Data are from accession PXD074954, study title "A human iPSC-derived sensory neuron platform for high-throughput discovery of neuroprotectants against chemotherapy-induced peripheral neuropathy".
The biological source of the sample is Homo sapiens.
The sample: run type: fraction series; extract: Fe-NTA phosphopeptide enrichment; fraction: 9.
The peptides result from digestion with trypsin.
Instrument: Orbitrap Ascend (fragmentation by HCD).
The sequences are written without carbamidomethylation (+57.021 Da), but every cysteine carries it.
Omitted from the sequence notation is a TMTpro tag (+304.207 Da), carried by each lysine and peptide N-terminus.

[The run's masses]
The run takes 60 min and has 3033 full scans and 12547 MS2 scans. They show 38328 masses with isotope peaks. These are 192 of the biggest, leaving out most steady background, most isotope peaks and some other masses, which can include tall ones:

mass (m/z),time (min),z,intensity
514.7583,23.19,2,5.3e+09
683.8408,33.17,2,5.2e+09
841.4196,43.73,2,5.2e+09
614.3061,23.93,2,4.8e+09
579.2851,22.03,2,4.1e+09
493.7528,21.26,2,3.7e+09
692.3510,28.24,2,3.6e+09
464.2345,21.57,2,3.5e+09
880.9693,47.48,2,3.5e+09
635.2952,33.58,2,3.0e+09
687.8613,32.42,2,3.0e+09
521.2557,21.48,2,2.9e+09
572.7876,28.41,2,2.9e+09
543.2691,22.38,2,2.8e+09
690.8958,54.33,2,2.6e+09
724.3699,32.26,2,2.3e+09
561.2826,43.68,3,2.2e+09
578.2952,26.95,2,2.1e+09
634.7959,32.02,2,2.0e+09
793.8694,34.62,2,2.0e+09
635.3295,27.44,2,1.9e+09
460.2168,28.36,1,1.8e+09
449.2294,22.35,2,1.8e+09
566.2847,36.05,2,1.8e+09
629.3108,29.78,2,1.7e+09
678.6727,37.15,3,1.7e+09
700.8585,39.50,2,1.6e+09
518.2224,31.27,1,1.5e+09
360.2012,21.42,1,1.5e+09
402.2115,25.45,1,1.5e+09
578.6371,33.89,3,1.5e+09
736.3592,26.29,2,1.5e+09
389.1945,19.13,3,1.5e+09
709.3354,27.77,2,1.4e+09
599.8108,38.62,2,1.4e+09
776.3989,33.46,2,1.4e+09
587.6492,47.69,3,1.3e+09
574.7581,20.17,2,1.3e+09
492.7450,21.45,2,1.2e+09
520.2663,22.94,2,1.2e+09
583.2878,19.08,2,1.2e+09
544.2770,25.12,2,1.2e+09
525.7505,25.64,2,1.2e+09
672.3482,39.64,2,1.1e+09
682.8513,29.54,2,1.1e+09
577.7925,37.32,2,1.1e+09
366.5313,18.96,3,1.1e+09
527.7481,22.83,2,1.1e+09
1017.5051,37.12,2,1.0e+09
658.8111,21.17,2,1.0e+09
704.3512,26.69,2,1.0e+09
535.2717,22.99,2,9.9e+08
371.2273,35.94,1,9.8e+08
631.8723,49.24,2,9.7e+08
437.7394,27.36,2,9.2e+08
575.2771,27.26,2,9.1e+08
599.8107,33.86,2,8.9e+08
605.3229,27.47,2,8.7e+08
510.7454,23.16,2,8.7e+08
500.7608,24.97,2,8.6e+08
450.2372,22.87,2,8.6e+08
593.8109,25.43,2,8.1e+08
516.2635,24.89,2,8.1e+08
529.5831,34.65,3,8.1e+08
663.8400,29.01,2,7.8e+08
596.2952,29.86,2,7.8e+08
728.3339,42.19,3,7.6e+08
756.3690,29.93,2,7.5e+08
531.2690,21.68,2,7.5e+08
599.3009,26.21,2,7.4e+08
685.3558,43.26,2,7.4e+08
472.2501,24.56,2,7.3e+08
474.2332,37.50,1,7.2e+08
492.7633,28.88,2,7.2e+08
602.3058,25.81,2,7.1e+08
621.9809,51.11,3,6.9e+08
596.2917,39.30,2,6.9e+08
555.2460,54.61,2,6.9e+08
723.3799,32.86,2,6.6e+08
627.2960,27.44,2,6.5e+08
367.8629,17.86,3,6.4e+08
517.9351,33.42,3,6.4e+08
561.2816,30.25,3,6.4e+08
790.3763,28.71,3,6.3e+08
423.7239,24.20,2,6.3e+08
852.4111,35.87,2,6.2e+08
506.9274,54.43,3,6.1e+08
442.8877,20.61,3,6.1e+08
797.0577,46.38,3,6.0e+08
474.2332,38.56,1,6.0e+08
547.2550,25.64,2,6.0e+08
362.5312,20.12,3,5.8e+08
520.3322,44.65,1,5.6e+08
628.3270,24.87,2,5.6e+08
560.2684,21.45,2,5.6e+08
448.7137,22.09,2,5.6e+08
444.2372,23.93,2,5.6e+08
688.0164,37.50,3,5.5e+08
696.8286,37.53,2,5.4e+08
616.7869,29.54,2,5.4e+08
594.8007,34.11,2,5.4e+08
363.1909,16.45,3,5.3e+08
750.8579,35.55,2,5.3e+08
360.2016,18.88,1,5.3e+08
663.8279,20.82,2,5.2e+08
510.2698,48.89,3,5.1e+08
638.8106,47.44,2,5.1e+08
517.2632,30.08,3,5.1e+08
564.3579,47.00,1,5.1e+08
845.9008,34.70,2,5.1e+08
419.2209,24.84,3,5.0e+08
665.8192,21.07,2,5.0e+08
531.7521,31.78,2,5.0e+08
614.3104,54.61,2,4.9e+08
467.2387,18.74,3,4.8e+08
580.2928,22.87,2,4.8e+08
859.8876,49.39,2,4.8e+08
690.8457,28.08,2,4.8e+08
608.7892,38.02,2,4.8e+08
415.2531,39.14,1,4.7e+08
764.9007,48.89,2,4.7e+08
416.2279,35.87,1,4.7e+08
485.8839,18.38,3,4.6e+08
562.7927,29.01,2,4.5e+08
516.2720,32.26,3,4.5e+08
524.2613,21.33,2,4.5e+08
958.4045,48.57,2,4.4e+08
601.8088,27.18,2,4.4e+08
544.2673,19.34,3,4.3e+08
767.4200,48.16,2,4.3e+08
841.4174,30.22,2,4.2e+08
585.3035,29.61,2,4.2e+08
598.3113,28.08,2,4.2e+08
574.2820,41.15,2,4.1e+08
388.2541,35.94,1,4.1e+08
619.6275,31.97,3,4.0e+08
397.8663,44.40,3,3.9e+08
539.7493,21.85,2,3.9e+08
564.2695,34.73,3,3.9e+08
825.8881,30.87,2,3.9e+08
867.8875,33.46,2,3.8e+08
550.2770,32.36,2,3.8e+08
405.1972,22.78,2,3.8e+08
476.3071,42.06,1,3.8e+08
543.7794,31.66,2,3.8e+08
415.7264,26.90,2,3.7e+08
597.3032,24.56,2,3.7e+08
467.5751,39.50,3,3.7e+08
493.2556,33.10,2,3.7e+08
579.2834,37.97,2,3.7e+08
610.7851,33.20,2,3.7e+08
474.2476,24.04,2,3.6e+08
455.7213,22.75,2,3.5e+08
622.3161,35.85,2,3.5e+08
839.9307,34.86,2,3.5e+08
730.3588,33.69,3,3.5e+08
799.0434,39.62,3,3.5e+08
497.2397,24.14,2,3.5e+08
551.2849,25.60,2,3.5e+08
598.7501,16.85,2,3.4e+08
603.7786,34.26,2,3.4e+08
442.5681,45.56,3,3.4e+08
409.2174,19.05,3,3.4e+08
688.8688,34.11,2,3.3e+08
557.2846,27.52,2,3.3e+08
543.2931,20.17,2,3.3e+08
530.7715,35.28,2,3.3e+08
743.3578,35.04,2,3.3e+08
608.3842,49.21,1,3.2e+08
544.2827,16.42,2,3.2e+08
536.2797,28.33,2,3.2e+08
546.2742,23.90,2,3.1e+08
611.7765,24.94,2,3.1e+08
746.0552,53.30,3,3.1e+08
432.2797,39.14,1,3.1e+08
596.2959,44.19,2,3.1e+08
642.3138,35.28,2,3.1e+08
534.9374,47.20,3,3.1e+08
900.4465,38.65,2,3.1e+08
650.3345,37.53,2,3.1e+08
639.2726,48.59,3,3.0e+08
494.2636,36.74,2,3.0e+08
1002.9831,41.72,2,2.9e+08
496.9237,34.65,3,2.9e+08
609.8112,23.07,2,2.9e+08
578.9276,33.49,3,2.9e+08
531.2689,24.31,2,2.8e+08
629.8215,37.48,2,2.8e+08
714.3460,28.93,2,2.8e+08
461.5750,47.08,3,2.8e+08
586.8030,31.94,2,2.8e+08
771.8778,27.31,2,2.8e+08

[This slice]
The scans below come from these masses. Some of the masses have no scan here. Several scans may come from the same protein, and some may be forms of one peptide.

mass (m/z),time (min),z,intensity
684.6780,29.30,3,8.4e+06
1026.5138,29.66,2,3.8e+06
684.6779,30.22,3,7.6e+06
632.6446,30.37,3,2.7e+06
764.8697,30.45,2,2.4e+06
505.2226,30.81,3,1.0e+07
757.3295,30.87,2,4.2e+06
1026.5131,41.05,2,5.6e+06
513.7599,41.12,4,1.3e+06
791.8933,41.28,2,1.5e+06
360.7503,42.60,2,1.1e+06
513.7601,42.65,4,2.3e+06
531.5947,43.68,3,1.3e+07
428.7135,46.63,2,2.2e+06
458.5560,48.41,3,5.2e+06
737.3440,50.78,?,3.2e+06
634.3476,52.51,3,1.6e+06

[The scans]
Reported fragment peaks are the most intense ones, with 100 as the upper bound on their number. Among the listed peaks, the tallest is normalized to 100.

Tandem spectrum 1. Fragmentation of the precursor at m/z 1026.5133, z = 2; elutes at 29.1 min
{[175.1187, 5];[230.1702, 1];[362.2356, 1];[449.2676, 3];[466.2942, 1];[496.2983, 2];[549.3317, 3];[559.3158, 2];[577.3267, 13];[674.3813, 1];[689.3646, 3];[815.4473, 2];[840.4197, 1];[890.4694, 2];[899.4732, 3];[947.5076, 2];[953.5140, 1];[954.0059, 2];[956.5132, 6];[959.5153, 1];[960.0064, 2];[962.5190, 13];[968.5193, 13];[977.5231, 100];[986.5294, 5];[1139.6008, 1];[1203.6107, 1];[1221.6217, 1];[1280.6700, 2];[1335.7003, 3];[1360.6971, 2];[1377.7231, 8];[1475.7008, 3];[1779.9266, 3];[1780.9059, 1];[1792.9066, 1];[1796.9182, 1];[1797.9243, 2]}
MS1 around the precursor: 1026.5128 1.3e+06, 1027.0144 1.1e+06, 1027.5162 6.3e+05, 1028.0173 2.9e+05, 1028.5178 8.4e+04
ID: GSQPPPAAESQSS(+79.97)LRR
Chance of being right: 0.35
Lower-ranked matches: GSQPPPAAESQS(+79.97)SLRR (confidence 0.30); GSQPPPAAES(+79.97)QSSLRR (confidence 0.25)
Same sequence; the site is what is uncertain.
Source protein: Band 4.1-like protein 2 (EPB41L2, O43491)
Peak annotations (top candidate): 977.5231 [prec-H3PO4++], 577.3267 [b3], 1377.7231 [y13-H3PO4], 175.1187 [y1], 549.3317 [a3], 449.2676 [b2], 1779.9266 [b15-H3PO4], 689.3646 [y13-H3PO4++], 1475.7008 [y13], 1280.6700 [y12-H3PO4], 890.4694 [b15-H3PO4++], 815.4473 [y7-H3PO4], 559.3158 [b3-H2O], 1139.6008 [b9], 362.2356 [b1], 674.3813 [b4]

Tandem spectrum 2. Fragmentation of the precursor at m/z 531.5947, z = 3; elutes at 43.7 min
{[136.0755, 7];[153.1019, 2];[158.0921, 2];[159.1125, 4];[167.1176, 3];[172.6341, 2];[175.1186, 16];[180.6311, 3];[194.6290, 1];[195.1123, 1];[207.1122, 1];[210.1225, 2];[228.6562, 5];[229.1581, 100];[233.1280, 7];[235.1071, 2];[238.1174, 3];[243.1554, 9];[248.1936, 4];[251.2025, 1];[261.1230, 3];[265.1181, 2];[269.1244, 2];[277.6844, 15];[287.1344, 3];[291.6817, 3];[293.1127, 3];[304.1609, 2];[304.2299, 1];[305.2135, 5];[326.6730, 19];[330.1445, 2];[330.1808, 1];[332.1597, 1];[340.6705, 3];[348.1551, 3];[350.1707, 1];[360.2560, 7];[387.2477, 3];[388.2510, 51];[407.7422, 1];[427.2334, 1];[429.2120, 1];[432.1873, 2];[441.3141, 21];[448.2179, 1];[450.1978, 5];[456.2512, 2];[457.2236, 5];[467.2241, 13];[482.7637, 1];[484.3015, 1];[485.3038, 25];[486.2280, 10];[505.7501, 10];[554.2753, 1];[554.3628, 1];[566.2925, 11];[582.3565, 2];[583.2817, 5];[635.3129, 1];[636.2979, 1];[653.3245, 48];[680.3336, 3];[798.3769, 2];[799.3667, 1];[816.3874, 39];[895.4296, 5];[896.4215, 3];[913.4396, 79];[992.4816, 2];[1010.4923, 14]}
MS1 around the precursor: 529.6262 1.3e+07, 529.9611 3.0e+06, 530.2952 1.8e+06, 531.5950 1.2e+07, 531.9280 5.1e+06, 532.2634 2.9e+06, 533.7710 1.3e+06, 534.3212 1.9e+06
ID: T(+79.97)PPPYSVYER
Chance of being right: 0.99
Source protein: Dedicator of cytokinesis protein 4 (DOCK4, Q8N1I0)
Peak annotations: 913.4396 [y7], 653.3245 [y5], 816.3874 [y6], 485.3038 [b2-H3PO4], 175.1186 [y1], 1010.4923 [y8], 467.2241 [y3], 566.2925 [y4], 505.7501 [y8++], 486.2280 [b1], 233.1280 [internal-PY-CO], 136.0755 [imm(Y)], 583.2817 [b2], 895.4296 [y7-H2O], 450.1978 [y3-NH3], 457.2236 [y7++], 305.2135 [tag ion], 348.1551 [internal-PYS], 680.3336 [b3], 896.4215 [y7-NH3], 287.1344 [y2-NH3], 167.1176 [internal-PP-CO], 261.1230 [internal-PY], 293.1127 [internal-YE], 798.3769 [y6-H2O], 582.3565 [b3-H3PO4], 304.1609 [y2], 330.1445 [internal-PYS-H2O], 265.1181 [internal-YE-CO], 158.0921 [y1-NH3], 992.4816 [y8-H2O], 554.2753 [y9++], 635.3129 [y5-H2O], 332.1597 [internal-YSV-H2O], 448.2179 [y7-H2O++], 195.1123 [internal-PP], 799.3667 [y6-NH3], 350.1707 [internal-YSV], 636.2979 [y5-NH3]

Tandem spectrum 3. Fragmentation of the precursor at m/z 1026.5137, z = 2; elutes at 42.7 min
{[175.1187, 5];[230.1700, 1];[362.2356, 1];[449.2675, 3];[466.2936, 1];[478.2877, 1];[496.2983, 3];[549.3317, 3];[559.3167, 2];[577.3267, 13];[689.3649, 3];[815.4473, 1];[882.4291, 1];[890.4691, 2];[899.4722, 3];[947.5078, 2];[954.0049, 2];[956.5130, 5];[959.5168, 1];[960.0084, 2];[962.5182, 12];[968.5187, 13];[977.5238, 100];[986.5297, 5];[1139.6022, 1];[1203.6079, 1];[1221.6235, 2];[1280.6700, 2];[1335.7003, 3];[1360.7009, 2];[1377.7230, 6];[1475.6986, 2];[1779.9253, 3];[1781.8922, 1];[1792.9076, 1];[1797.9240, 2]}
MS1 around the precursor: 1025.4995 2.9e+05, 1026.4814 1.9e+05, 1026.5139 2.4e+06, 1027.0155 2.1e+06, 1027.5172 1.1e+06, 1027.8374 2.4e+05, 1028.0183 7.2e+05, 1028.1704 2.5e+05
ID: GSQPPPAAESQSS(+79.97)LRR
Chance of being right: 0.35
Lower-ranked matches: GSQPPPAAESQS(+79.97)SLRR (confidence 0.30); GSQPPPAAES(+79.97)QSSLRR (confidence 0.25)
Same sequence; the site is what is uncertain.
Source protein: Band 4.1-like protein 2 (EPB41L2, O43491)
Peak annotations (top candidate): 977.5238 [prec-H3PO4++], 577.3267 [b3], 1377.7230 [y13-H3PO4], 175.1187 [y1], 549.3317 [a3], 1779.9253 [b15-H3PO4], 449.2675 [b2], 689.3649 [y13-H3PO4++], 1475.6986 [y13], 559.3167 [b3-H2O], 890.4691 [b15-H3PO4++], 1280.6700 [y12-H3PO4], 362.2356 [b1], 1139.6022 [b9], 815.4473 [y7-H3PO4]

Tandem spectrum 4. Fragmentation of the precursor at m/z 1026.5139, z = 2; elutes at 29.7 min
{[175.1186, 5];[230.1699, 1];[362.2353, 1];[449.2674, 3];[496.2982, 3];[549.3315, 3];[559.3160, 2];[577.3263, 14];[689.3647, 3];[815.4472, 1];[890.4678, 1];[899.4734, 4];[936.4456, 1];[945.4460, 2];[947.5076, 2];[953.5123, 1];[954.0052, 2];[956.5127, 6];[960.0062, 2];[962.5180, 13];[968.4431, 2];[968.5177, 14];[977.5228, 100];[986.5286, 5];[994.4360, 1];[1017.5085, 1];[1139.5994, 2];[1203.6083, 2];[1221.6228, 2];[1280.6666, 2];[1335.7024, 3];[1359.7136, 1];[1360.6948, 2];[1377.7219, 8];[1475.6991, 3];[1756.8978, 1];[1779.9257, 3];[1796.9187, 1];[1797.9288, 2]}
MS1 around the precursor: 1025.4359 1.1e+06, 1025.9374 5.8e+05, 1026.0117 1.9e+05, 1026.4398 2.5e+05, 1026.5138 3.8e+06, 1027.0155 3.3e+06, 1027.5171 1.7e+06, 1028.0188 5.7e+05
ID: GSQPPPAAESQSS(+79.97)LRR
Chance of being right: 0.35
Lower-ranked matches: GSQPPPAAESQS(+79.97)SLRR (confidence 0.30); GSQPPPAAES(+79.97)QSSLRR (confidence 0.25)
Same sequence; the site is what is uncertain.
Source protein: Band 4.1-like protein 2 (EPB41L2, O43491)
Peak annotations (top candidate): 977.5228 [prec-H3PO4++], 577.3263 [b3], 1377.7219 [y13-H3PO4], 175.1186 [y1], 549.3315 [a3], 1475.6991 [y13], 1779.9257 [b15-H3PO4], 449.2674 [b2], 689.3647 [y13-H3PO4++], 1280.6666 [y12-H3PO4], 559.3160 [b3-H2O], 1139.5994 [b9], 890.4678 [b15-H3PO4++], 815.4472 [y7-H3PO4], 1017.5085 [prec-H2O++], 362.2353 [b1]

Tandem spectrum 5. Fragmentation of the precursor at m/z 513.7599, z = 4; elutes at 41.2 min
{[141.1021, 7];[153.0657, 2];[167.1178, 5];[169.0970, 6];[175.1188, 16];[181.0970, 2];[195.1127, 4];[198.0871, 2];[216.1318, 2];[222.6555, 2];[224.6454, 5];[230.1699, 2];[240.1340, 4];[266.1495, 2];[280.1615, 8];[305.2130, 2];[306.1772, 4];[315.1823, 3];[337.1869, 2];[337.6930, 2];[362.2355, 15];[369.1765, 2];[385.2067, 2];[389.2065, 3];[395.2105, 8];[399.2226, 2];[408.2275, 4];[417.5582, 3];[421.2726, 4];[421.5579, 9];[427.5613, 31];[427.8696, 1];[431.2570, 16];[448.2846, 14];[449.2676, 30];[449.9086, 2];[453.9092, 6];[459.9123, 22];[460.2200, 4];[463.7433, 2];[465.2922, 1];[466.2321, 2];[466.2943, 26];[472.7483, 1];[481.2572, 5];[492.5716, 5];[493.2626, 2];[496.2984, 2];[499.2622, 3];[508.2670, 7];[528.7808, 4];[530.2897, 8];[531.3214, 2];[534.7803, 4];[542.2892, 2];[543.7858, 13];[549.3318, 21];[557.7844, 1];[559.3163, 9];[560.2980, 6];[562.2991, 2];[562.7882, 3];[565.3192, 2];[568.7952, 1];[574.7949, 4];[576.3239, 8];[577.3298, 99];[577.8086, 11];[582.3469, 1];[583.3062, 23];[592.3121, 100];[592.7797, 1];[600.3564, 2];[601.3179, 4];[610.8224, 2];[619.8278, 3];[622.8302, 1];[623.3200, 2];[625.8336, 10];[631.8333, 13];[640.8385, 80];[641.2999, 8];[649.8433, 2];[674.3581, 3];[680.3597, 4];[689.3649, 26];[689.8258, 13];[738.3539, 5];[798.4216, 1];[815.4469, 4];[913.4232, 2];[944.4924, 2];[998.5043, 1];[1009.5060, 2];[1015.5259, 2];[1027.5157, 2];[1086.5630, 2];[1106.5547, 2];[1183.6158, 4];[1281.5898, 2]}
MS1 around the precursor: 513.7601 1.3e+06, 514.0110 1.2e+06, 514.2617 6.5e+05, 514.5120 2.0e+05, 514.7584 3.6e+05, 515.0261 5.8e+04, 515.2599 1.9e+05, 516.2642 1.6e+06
ID: GSQPPPAAESQSS(+79.97)LRR
Chance of being right: 0.55
Lower-ranked matches: GSQPPPAAESQS(+79.97)SLRR (confidence 0.35); GSQPPPAAES(+79.97)QSSLRR (confidence 0.10)
Same sequence; the site is what is uncertain.
Source protein: Band 4.1-like protein 2 (EPB41L2, O43491)
Peak annotations (top candidate): 592.3121 [y11-H3PO4++], 577.3298 [b3], 640.8385 [y12-H3PO4++], 449.2676 [b2], 689.3649 [y13-H3PO4++], 549.3318 [a3], 175.1188 [y1], 431.2570 [b2-H2O], 362.2355 [b1], 689.8258 [y12++], 543.7858 [y10-H3PO4++], 559.3163 [b3-H2O], 641.2999 [y11++], 141.1021 [internal-PA-CO], 508.2670 [y9-H3PO4++], 169.0970 [internal-PA], 560.2980 [b3-NH3], 738.3539 [y13++], 167.1178 [internal-PP-CO], 492.5716 [y13+++], 421.2726 [a2], 460.2200 [y12+++], 1183.6158 [y11-H3PO4], 815.4469 [y7-H3PO4], 195.1127 [internal-PP], 240.1340 [internal-PAA], 408.2275 [y7-H3PO4++], 1015.5259 [y9-H3PO4], 600.3564 [y5-H3PO4], 369.1765 [internal-PAAE], 1086.5630 [y10-H3PO4], 305.2130 [tag ion], 337.1869 [internal-PPAA], 222.6555 [y3++], 1281.5898 [y11], 466.2321 [internal-PPAAE], 913.4232 [y7], 266.1495 [internal-PPA], 944.4924 [y8-H3PO4], 592.7797 [y10++], 427.8696 [y11+++], 472.7483 [y8-H3PO4++]

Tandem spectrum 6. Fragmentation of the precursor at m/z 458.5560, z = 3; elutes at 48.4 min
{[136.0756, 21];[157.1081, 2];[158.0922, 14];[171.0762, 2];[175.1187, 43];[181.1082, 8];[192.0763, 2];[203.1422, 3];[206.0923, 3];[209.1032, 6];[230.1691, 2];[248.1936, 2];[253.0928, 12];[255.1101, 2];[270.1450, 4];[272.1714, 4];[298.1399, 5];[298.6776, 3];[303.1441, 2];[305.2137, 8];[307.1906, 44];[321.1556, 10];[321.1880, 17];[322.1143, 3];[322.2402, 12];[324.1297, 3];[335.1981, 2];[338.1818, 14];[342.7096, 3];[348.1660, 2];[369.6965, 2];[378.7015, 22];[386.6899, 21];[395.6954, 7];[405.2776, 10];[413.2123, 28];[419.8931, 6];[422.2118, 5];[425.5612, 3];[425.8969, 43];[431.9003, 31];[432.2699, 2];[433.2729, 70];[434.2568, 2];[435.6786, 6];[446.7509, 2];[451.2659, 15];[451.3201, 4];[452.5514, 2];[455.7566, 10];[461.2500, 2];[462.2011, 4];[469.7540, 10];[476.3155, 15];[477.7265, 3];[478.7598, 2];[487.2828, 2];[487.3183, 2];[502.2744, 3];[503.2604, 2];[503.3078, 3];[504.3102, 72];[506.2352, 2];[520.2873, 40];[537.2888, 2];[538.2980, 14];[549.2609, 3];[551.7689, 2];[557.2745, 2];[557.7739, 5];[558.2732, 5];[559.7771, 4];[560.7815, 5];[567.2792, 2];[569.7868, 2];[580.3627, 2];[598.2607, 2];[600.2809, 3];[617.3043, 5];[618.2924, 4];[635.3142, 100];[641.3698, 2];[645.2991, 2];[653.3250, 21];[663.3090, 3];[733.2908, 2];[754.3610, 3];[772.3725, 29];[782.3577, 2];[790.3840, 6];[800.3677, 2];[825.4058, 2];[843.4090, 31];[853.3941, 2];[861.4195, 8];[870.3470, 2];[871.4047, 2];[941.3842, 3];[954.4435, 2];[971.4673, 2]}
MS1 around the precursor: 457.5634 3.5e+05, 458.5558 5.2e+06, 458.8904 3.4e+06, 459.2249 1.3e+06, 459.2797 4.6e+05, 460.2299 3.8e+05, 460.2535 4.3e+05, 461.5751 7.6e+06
ID: QAHDS(+79.97)LYR
Chance of being right: 0.99
Source protein: Protein tweety homolog 3 (TTYH3, Q9C0H2)
Peak annotations: 635.3142 [y5-H3PO4], 504.3102 [b2], 433.2729 [b1], 175.1187 [y1], 425.8969 [prec-H3PO4+++], 520.2873 [y4-H3PO4], 843.4090 [y7-H3PO4], 772.3725 [y6-H3PO4], 413.2123 [b5-H3PO4++], 378.7015 [b4++], 386.6899 [y6-H3PO4++], 136.0756 [imm(Y)], 321.1880 [b3++], 451.2659 [y3], 476.3155 [a2], 338.1818 [y2], 158.0922 [y1-NH3], 253.0928 [internal-HD], 321.1556 [y2-NH3], 469.7540 [b6-H3PO4++], 405.2776 [a1], 305.2137 [tag ion], 181.1082 [internal-AH-CO], 435.6786 [y6++], 209.1032 [internal-AH], 422.2118 [y7-H3PO4++], 462.2011 [b5++], 941.3842 [y7], 324.1297 [internal-AHD], 487.2828 [b2-NH3], 733.2908 [y5], 452.5514 [prec-H2O+++], 641.3698 [b3], 157.1081 [y1-H2O], 870.3470 [y6], 369.6965 [b4-H2O++]

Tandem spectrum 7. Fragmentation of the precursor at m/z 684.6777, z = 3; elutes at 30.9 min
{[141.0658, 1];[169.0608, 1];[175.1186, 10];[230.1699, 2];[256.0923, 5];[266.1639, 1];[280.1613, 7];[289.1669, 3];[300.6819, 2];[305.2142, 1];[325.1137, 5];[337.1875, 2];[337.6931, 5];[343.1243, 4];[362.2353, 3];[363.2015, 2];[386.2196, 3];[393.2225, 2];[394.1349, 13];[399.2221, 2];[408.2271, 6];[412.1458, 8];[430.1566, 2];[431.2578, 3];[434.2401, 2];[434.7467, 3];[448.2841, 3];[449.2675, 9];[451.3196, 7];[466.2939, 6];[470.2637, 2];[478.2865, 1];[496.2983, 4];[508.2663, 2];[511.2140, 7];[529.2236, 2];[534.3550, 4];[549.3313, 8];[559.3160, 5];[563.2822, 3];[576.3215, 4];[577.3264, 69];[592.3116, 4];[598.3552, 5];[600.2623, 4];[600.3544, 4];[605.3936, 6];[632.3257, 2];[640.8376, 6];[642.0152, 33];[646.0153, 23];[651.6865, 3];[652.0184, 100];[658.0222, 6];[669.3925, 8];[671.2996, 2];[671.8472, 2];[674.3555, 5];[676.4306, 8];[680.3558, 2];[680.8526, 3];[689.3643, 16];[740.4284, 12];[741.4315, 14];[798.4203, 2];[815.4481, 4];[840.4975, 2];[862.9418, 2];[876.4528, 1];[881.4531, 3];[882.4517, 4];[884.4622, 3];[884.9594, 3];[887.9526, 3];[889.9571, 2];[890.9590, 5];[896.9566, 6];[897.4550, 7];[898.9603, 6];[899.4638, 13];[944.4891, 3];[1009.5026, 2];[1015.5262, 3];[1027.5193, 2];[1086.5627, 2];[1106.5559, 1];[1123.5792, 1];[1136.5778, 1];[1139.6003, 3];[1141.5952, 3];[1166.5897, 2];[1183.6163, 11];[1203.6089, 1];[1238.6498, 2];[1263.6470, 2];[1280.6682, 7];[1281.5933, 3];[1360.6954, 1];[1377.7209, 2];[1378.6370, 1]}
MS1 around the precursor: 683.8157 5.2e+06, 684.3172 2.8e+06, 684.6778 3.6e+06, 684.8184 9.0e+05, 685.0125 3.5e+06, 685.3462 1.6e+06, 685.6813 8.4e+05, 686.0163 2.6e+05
ID: GSQPPPAAESQSS(+79.97)LRR
Chance of being right: 0.55
Lower-ranked matches: GSQPPPAAESQS(+79.97)SLRR (confidence 0.45)
Same sequence; the site is what is uncertain.
Source protein: Band 4.1-like protein 2 (EPB41L2, O43491)
Peak annotations (top candidate): 652.0184 [prec-H3PO4+++], 577.3264 [b3], 689.3643 [y13-H3PO4++], 1183.6163 [y11-H3PO4], 175.1186 [y1], 449.2675 [b2], 549.3313 [a3], 1280.6682 [y12-H3PO4], 640.8376 [y12-H3PO4++], 408.2271 [y7-H3PO4++], 559.3160 [b3-H2O], 592.3116 [y11-H3PO4++], 815.4481 [y7-H3PO4], 600.3544 [y5-H3PO4], 944.4891 [y8-H3PO4], 362.2353 [b1], 1015.5262 [y9-H3PO4], 1281.5933 [y11], 431.2578 [b2-H2O], 1139.6003 [b9], 563.2822 [internal-PPPAAE], 1086.5627 [y10-H3PO4], 1377.7209 [y13-H3PO4], 508.2663 [y9-H3PO4++], 363.2015 [internal-PPPA], 337.1875 [internal-PPAA], 434.2401 [internal-PPPAA], 300.6819 [y5-H3PO4++], 1378.6370 [y12], 305.2142 [tag ion]

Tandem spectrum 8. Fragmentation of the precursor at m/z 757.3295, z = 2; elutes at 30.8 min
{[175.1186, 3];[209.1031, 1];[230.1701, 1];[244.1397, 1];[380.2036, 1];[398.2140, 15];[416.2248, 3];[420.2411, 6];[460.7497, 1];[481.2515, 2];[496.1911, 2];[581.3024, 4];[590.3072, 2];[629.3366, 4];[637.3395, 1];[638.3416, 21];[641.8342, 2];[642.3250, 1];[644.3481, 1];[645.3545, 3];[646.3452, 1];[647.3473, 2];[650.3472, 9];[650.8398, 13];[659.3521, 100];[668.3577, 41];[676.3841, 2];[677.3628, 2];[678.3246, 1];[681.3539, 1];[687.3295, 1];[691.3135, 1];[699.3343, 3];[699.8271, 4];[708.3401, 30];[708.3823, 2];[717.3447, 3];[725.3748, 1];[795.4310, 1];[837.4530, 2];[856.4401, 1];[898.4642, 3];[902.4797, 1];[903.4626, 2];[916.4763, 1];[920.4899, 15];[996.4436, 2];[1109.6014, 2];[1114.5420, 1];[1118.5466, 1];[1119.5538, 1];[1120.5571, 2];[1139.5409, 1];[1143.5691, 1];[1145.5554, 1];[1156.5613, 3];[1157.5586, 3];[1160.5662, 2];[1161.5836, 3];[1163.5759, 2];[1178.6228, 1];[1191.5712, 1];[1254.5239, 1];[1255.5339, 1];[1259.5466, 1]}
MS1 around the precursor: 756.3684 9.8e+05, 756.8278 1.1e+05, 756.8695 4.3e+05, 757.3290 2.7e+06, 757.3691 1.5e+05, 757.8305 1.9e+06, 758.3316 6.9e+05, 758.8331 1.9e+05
ID: DFNRT(+79.97)PGS(+79.97)R
Chance of being right: 0.99
Source protein: Pumilio homolog 2 (PUM2, Q8TB72)
Peak annotations: 708.3401 [prec-H3PO4++], 920.4899 [b5-H3PO4], 398.2140 [y4-H3PO4], 420.2411 [b1], 175.1186 [y1], 837.4530 [b4], 996.4436 [y8-H3PO4], 496.1911 [y4], 460.7497 [b5-H3PO4++], 681.3539 [b3], 244.1397 [y2-H3PO4]

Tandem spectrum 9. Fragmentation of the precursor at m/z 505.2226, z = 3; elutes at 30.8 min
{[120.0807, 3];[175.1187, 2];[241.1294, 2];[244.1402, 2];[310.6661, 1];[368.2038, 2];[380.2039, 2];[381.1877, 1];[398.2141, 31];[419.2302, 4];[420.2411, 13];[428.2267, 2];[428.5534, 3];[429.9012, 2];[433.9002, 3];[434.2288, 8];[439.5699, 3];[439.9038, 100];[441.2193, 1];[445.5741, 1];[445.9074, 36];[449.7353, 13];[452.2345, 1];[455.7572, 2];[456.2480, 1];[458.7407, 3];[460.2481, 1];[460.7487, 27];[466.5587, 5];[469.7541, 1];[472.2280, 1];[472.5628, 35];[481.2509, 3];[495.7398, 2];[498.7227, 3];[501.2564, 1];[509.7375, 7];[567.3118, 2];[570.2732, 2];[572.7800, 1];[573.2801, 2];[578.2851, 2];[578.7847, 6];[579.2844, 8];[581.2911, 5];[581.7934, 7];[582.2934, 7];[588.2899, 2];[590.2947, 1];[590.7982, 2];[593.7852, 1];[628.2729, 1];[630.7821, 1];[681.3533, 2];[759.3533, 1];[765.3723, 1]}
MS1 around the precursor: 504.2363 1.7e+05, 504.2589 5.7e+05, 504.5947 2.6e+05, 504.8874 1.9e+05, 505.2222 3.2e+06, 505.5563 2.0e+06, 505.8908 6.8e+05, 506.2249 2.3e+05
Same neutral mass as scan 8, at another charge and at about the same time. The peaks in common include scan 8's b1, b3 and y1.
ID: DFNRT(+79.97)PGS(+79.97)R
Chance of being right: 0.99
Source protein: Pumilio homolog 2 (PUM2, Q8TB72)
Peak annotations: 472.5628 [prec-H3PO4+++], 398.2141 [y4-H3PO4], 460.7487 [b5-H3PO4++], 420.2411 [b1], 509.7375 [b5++], 419.2302 [b4++], 498.7227 [y8-H3PO4++], 120.0807 [imm(F)], 567.3118 [b2], 175.1187 [y1], 681.3533 [b3], 244.1402 [y2-H3PO4]

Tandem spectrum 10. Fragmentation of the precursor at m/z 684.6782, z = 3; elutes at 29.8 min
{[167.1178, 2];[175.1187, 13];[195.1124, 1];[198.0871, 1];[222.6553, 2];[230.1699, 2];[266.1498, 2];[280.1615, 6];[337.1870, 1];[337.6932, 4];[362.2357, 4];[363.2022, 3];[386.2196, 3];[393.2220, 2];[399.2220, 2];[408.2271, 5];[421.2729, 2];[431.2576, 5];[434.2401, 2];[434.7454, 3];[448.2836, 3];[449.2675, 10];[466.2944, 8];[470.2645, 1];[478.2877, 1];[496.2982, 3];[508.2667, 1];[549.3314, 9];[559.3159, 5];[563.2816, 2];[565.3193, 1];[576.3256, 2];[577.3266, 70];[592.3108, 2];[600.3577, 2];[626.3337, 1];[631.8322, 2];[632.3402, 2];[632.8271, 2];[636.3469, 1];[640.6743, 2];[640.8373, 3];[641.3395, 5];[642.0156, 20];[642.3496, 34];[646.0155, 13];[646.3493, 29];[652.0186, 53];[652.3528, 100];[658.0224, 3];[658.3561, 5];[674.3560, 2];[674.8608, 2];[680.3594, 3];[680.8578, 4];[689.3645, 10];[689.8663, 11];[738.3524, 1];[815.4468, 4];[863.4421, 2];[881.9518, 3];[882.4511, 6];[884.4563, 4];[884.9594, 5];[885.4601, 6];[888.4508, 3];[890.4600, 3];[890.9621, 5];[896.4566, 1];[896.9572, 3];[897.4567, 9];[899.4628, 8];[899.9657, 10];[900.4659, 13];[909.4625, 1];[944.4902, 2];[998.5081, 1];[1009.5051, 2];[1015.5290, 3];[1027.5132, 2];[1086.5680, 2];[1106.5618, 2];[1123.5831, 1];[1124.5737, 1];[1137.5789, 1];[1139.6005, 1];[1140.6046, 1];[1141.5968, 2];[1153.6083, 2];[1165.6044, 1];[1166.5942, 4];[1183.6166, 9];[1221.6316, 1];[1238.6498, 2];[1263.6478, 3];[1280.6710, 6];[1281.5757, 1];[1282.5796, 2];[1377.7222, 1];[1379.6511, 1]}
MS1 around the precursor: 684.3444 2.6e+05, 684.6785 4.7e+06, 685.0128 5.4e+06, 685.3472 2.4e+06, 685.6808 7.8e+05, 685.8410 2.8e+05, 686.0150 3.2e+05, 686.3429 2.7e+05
ID: GSQPPPAAESQSS(+79.97)LRR
Chance of being right: 0.55
Lower-ranked matches: GSQPPPAAESQS(+79.97)SLRR (confidence 0.35); GSQPPPAAES(+79.97)QSSLRR (confidence 0.05)
Same sequence; the site is what is uncertain.
Source protein: Band 4.1-like protein 2 (EPB41L2, O43491)
Peak annotations (top candidate): 652.3528 [prec-H3PO4+++ iso1], 577.3266 [b3], 652.0186 [prec-H3PO4+++], 175.1187 [y1], 689.8663 [y13-H3PO4++ iso1], 689.3645 [y13-H3PO4++], 449.2675 [b2], 1183.6166 [y11-H3PO4], 549.3314 [a3], 1280.6710 [y12-H3PO4], 559.3159 [b3-H2O], 408.2271 [y7-H3PO4++], 890.9621 [b15-H3PO4++ iso1], 431.2576 [b2-H2O], 641.3395 [y12-H3PO4++ iso1], 362.2357 [b1], 815.4468 [y7-H3PO4], 640.8373 [y12-H3PO4++], 363.2022 [internal-PPPA], 1015.5290 [y9-H3PO4], 890.4600 [b15-H3PO4++], 563.2816 [internal-PPPAAE], 944.4902 [y8-H3PO4], 600.3577 [y5-H3PO4], 434.2401 [internal-PPPAA], 1086.5680 [y10-H3PO4], 421.2729 [a2], 592.3108 [y11-H3PO4++], 266.1498 [internal-PPA], 222.6553 [y3++], 337.1870 [internal-PPAA], 1140.6046 [b9 iso1], 1377.7222 [y13-H3PO4], 508.2667 [y9-H3PO4++], 738.3524 [y13++], 1139.6005 [b9]

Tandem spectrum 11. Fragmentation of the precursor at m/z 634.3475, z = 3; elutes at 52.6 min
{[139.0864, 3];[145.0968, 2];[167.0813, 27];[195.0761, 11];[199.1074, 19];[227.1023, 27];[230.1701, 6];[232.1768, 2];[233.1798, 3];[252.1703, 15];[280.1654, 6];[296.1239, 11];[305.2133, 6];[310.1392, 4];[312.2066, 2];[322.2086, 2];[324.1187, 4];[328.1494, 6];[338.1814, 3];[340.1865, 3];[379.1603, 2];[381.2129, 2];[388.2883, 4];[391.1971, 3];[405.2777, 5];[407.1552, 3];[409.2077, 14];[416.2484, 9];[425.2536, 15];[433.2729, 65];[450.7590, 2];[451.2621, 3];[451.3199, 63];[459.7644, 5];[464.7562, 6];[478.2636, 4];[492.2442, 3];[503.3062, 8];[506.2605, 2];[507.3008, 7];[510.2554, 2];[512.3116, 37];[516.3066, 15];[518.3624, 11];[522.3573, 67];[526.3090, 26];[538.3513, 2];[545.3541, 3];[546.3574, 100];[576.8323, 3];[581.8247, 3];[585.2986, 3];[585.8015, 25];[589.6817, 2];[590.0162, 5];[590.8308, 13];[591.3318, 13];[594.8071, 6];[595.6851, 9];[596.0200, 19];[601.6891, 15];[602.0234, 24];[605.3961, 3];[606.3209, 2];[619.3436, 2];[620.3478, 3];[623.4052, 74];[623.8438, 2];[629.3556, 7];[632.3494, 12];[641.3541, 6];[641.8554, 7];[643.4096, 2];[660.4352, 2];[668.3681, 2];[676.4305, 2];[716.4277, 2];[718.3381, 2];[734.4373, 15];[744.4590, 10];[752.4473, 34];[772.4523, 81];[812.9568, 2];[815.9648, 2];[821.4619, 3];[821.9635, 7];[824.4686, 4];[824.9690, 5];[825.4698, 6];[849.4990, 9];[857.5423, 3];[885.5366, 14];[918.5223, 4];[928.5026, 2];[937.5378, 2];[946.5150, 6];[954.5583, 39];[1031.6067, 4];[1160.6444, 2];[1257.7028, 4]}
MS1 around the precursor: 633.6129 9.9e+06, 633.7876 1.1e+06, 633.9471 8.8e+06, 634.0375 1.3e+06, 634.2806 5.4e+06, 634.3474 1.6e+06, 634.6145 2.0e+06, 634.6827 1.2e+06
ID: QLPELS(+79.97)PETAK
Chance of being right: 0.99
Source protein: Isoform 10 of Sorbin and SH3 domain-containing protein 2 (SORBS2, O94875-10)
Peak annotations: 546.3574 [b2], 772.4523 [b4], 623.4052 [y3], 522.3573 [y2], 433.2729 [b1], 451.3199 [y1], 954.5583 [b6-H3PO4], 752.4473 [y4], 227.1023 [internal-PE], 602.0234 [prec-H3PO4+++ iso1], 199.1074 [internal-PE-CO], 601.6891 [prec-H3PO4+++], 425.2536 [y5++], 516.3066 [y7-H3PO4++], 734.4373 [y4-H2O], 885.5366 [b5], 518.3624 [a2], 744.4590 [a4], 849.4990 [y5], 416.2484 [y5-H2O++], 629.3556 [y9-H3PO4++], 305.2133 [tag ion], 328.1494 [internal-PET], 405.2777 [a1], 459.7644 [y6-H3PO4++], 1031.6067 [y7-H3PO4], 918.5223 [y6-H3PO4], 1257.7028 [y9-H3PO4], 310.1392 [internal-PET-H2O], 857.5423 [a5], 605.3961 [y3-H2O], 340.1865 [internal-LPE], 312.2066 [y3++], 643.4096 [b3], 1160.6444 [y8-H3PO4]

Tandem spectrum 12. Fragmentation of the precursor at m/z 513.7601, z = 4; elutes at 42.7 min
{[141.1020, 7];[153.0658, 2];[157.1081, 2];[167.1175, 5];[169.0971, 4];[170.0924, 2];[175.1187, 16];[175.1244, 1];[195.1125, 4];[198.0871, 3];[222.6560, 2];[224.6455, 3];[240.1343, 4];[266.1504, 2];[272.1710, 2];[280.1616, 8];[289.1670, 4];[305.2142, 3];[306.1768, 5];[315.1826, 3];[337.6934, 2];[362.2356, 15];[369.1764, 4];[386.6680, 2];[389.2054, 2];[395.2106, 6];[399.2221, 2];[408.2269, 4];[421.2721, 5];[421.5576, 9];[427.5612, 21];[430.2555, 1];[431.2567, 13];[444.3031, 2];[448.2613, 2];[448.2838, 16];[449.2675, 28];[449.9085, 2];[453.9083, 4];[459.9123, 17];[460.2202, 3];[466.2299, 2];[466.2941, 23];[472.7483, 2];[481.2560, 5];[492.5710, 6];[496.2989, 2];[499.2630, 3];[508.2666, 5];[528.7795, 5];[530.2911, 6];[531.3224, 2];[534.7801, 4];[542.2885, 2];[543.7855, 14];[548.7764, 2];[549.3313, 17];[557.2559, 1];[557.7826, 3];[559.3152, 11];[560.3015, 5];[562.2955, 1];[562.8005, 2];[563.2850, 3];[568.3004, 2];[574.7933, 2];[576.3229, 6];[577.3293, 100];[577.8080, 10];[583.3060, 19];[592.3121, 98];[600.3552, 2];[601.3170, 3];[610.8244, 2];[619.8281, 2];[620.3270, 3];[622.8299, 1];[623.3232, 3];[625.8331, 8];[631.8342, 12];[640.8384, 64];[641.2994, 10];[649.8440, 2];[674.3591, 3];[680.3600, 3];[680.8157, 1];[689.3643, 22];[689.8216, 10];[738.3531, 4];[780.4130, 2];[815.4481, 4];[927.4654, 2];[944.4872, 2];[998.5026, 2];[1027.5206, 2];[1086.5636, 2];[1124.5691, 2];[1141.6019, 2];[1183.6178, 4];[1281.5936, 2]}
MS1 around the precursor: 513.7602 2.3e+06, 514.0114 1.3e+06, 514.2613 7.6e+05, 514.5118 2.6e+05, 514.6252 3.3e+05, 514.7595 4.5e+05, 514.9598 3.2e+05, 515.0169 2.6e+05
ID: GSQPPPAAESQSS(+79.97)LRR
Chance of being right: 0.55
Lower-ranked matches: GSQPPPAAESQS(+79.97)SLRR (confidence 0.30); GSQPPPAAES(+79.97)QSSLRR (confidence 0.10)
Same sequence; the site is what is uncertain.
Source protein: Band 4.1-like protein 2 (EPB41L2, O43491)
Peak annotations (top candidate): 577.3293 [b3], 592.3121 [y11-H3PO4++], 640.8384 [y12-H3PO4++], 449.2675 [b2], 689.3643 [y13-H3PO4++], 549.3313 [a3], 175.1187 [y1], 362.2356 [b1], 543.7855 [y10-H3PO4++], 431.2567 [b2-H2O], 559.3152 [b3-H2O], 689.8216 [y12++], 641.2994 [y11++], 141.1020 [internal-PA-CO], 492.5710 [y13+++], 508.2666 [y9-H3PO4++], 421.2721 [a2], 167.1175 [internal-PP-CO], 560.3015 [b3-NH3], 369.1764 [internal-PAAE], 408.2269 [y7-H3PO4++], 195.1125 [internal-PP], 1183.6178 [y11-H3PO4], 169.0971 [internal-PA], 240.1343 [internal-PAA], 738.3531 [y13++], 815.4481 [y7-H3PO4], 460.2202 [y12+++], 305.2142 [tag ion], 563.2850 [internal-PPPAAE], 222.6560 [y3++], 466.2299 [internal-PPAAE], 444.3031 [y3], 266.1504 [internal-PPA], 472.7483 [y8-H3PO4++], 1086.5636 [y10-H3PO4], 1281.5936 [y11], 944.4872 [y8-H3PO4], 600.3552 [y5-H3PO4], 157.1081 [y1-H2O], 557.2559 [y9++], 680.8157 [y12-H2O++]

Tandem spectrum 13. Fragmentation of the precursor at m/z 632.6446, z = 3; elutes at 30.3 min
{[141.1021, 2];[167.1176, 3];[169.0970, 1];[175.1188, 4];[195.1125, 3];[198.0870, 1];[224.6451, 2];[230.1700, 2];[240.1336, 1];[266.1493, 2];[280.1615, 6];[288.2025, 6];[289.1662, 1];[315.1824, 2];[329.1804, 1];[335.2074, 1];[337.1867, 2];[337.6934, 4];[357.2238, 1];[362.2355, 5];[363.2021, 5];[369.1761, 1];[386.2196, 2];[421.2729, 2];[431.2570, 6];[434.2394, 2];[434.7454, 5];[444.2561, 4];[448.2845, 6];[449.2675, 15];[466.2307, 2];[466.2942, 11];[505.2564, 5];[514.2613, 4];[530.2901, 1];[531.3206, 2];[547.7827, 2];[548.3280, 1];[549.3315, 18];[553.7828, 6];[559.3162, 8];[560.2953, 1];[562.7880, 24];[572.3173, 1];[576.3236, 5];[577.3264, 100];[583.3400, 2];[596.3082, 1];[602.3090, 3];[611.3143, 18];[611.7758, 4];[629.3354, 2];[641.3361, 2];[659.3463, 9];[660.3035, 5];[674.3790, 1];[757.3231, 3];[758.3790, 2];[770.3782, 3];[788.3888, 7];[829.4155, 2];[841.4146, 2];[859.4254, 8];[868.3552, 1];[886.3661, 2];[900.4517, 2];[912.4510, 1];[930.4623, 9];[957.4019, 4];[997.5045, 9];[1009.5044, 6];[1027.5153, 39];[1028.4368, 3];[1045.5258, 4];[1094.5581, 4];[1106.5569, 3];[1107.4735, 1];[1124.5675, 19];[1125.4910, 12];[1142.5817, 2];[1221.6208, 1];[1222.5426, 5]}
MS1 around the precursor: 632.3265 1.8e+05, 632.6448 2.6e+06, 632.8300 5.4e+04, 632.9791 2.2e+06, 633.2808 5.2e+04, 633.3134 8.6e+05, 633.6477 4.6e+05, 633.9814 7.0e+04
ID: GSQPPPAAESQSS(+79.97)LR
Chance of being right: 0.80
Lower-ranked matches: GSQPPPAAESQS(+79.97)SLR (confidence 0.20)
Same sequence; the site is what is uncertain.
Source protein: Band 4.1-like protein 2 (EPB41L2, O43491)
Peak annotations (top candidate): 577.3264 [b3], 1027.5153 [y10-H3PO4], 562.7880 [y11-H3PO4++], 1124.5675 [y11-H3PO4], 611.3143 [y12-H3PO4++], 549.3315 [a3], 449.2675 [b2], 1125.4910 [y10], 930.4623 [y9-H3PO4], 659.3463 [y6-H3PO4], 859.4254 [y8-H3PO4], 559.3162 [b3-H2O], 788.3888 [y7-H3PO4], 288.2025 [y2], 431.2570 [b2-H2O], 1222.5426 [y11], 362.2355 [b1], 660.3035 [y12++], 363.2021 [internal-PPPA], 611.7758 [y11++], 175.1188 [y1], 957.4019 [y8], 514.2613 [y10-H3PO4++], 444.2561 [y4-H3PO4], 757.3231 [y6], 1028.4368 [y9], 167.1176 [internal-PP-CO], 195.1125 [internal-PP], 434.2394 [internal-PPPAA], 421.2729 [a2], 337.1867 [internal-PPAA], 266.1493 [internal-PPA], 141.1021 [internal-PA-CO], 466.2307 [internal-PPAAE], 886.3661 [y7], 674.3790 [b4], 560.2953 [b3-NH3], 357.2238 [y3-H3PO4], 1107.4735 [y10-H2O], 1221.6208 [y12-H3PO4], 169.0970 [internal-PA], 868.3552 [y7-H2O], 240.1336 [internal-PAA], 369.1761 [internal-PAAE], 572.3173 [y5-H3PO4]

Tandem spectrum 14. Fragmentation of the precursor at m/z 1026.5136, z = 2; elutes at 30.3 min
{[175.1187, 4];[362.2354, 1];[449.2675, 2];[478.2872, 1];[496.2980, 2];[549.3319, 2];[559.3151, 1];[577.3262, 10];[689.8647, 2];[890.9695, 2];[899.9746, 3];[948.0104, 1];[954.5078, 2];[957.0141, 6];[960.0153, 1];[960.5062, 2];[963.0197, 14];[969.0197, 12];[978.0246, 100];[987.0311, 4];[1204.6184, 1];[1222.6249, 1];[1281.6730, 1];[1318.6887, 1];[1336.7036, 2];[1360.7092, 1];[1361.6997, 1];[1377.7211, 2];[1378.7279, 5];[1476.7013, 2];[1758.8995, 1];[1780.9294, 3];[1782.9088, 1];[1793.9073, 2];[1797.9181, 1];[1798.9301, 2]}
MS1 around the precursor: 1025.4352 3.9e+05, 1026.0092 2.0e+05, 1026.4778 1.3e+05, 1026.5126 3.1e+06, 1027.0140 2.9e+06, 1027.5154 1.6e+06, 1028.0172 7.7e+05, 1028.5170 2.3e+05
ID: GSQPPPAAESQSS(+79.97)LRR
Chance of being right: 0.35
Lower-ranked matches: GSQPPPAAESQS(+79.97)SLRR (confidence 0.30); GSQPPPAAES(+79.97)QSSLRR (confidence 0.25)
Same sequence; the site is what is uncertain.
Source protein: Band 4.1-like protein 2 (EPB41L2, O43491)
Peak annotations (top candidate): 577.3262 [b3], 175.1187 [y1], 549.3319 [a3], 449.2675 [b2], 1336.7036 [b11-H2O], 1377.7211 [y13-H3PO4], 559.3151 [b3-H2O], 362.2354 [b1]

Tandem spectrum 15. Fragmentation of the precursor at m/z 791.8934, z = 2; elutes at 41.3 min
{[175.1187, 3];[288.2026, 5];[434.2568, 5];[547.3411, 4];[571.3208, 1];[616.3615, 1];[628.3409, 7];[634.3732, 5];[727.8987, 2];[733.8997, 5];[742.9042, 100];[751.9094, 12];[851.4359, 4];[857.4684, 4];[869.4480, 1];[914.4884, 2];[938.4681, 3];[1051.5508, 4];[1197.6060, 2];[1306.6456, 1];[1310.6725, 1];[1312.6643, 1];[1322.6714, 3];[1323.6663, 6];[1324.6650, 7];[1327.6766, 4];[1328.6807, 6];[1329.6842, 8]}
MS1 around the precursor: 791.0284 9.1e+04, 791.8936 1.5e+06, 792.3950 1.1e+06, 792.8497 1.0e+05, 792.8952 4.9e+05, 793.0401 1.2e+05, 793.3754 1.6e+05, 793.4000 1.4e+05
ID: EISPGS(+79.97)GPGEIR
Chance of being right: 0.50
Lower-ranked matches: EIS(+79.97)PGSGPGEIR (confidence 0.45)
Same sequence; the site is what is uncertain.
Source protein: Band 4.1-like protein 2 (EPB41L2, O43491)
Peak annotations (top candidate): 742.9042 [prec-H3PO4++], 628.3409 [y6], 634.3732 [b3], 434.2568 [b1], 288.2026 [y2], 851.4359 [y9-H3PO4], 857.4684 [b6-H3PO4], 1051.5508 [y11-H3PO4], 547.3411 [b2], 175.1187 [y1], 938.4681 [y10-H3PO4], 1197.6060 [b10-H3PO4], 914.4884 [b7-H3PO4], 571.3208 [y5], 616.3615 [b3-H2O]

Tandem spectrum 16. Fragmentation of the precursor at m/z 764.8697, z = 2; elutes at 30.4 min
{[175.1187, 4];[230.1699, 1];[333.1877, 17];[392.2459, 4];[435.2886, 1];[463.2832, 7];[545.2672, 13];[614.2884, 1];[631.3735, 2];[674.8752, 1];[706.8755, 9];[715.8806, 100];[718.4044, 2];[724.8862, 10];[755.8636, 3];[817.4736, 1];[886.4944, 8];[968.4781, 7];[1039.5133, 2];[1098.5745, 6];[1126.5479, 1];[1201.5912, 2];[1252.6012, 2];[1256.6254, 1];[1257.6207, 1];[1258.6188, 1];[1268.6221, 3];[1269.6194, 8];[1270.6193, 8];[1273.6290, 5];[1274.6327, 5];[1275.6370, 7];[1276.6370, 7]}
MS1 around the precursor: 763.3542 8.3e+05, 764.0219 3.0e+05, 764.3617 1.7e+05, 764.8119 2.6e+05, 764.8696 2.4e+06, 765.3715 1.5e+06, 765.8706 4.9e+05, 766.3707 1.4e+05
ID: SAPASVS(+79.97)PDGTR
Chance of being right: 0.99
Source protein: Dedicator of cytokinesis protein 4 (DOCK4, Q8N1I0)
Peak annotations: 715.8806 [prec-H3PO4++], 333.1877 [y3], 545.2672 [y5], 886.4944 [b7-H3PO4], 968.4781 [y10-H3PO4], 463.2832 [b2], 1098.5745 [b9-H3PO4], 392.2459 [b1], 175.1187 [y1], 755.8636 [prec-H2O++], 718.4044 [b5], 631.3735 [b4], 1039.5133 [y11-H3PO4], 817.4736 [b6], 435.2886 [a2], 614.2884 [y6-H3PO4]

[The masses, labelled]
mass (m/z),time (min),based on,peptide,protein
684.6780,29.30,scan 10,GSQPPPAAESQSS(+79.97)LRR (site uncertain),EPB41L2
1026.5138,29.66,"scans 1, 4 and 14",GSQPPPAAESQSS(+79.97)LRR (site uncertain),EPB41L2
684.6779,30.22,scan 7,GSQPPPAAESQSS(+79.97)LRR (site uncertain),EPB41L2
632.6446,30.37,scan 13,GSQPPPAAESQSS(+79.97)LR (site uncertain),EPB41L2
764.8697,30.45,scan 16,SAPASVS(+79.97)PDGTR,DOCK4
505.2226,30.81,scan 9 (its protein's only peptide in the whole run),DFNRT(+79.97)PGS(+79.97)R,PUM2 (rests on one peptide)
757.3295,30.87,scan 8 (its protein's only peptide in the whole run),DFNRT(+79.97)PGS(+79.97)R,PUM2 (rests on one peptide)
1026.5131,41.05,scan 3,GSQPPPAAESQSS(+79.97)LRR (site uncertain),EPB41L2
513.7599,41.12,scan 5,GSQPPPAAESQSS(+79.97)LRR (site uncertain),EPB41L2
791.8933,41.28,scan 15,EISPGS(+79.97)GPGEIR (site uncertain),EPB41L2
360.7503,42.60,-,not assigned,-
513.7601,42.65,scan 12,GSQPPPAAESQSS(+79.97)LRR (site uncertain),EPB41L2
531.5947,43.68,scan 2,T(+79.97)PPPYSVYER,DOCK4
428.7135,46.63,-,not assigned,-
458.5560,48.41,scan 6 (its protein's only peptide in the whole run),QAHDS(+79.97)LYR,TTYH3 (rests on one peptide)
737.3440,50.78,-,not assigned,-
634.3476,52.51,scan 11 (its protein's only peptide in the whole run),QLPELS(+79.97)PETAK,SORBS2 (rests on one peptide)

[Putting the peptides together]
- Scans 1, 3, 4, 5, 7, 10, 12, 13, 14 and 15: 3 peptides of Band 4.1-like protein 2 (EPB41L2, O43491). These scans cover residues 46-61 and 713-724 of its 1005 residues.
- Scans 2 and 16: 2 peptides of Dedicator of cytokinesis protein 4 (DOCK4, Q8N1I0). These scans cover residues 1614-1625 and 1899-1908 of its 1966 residues.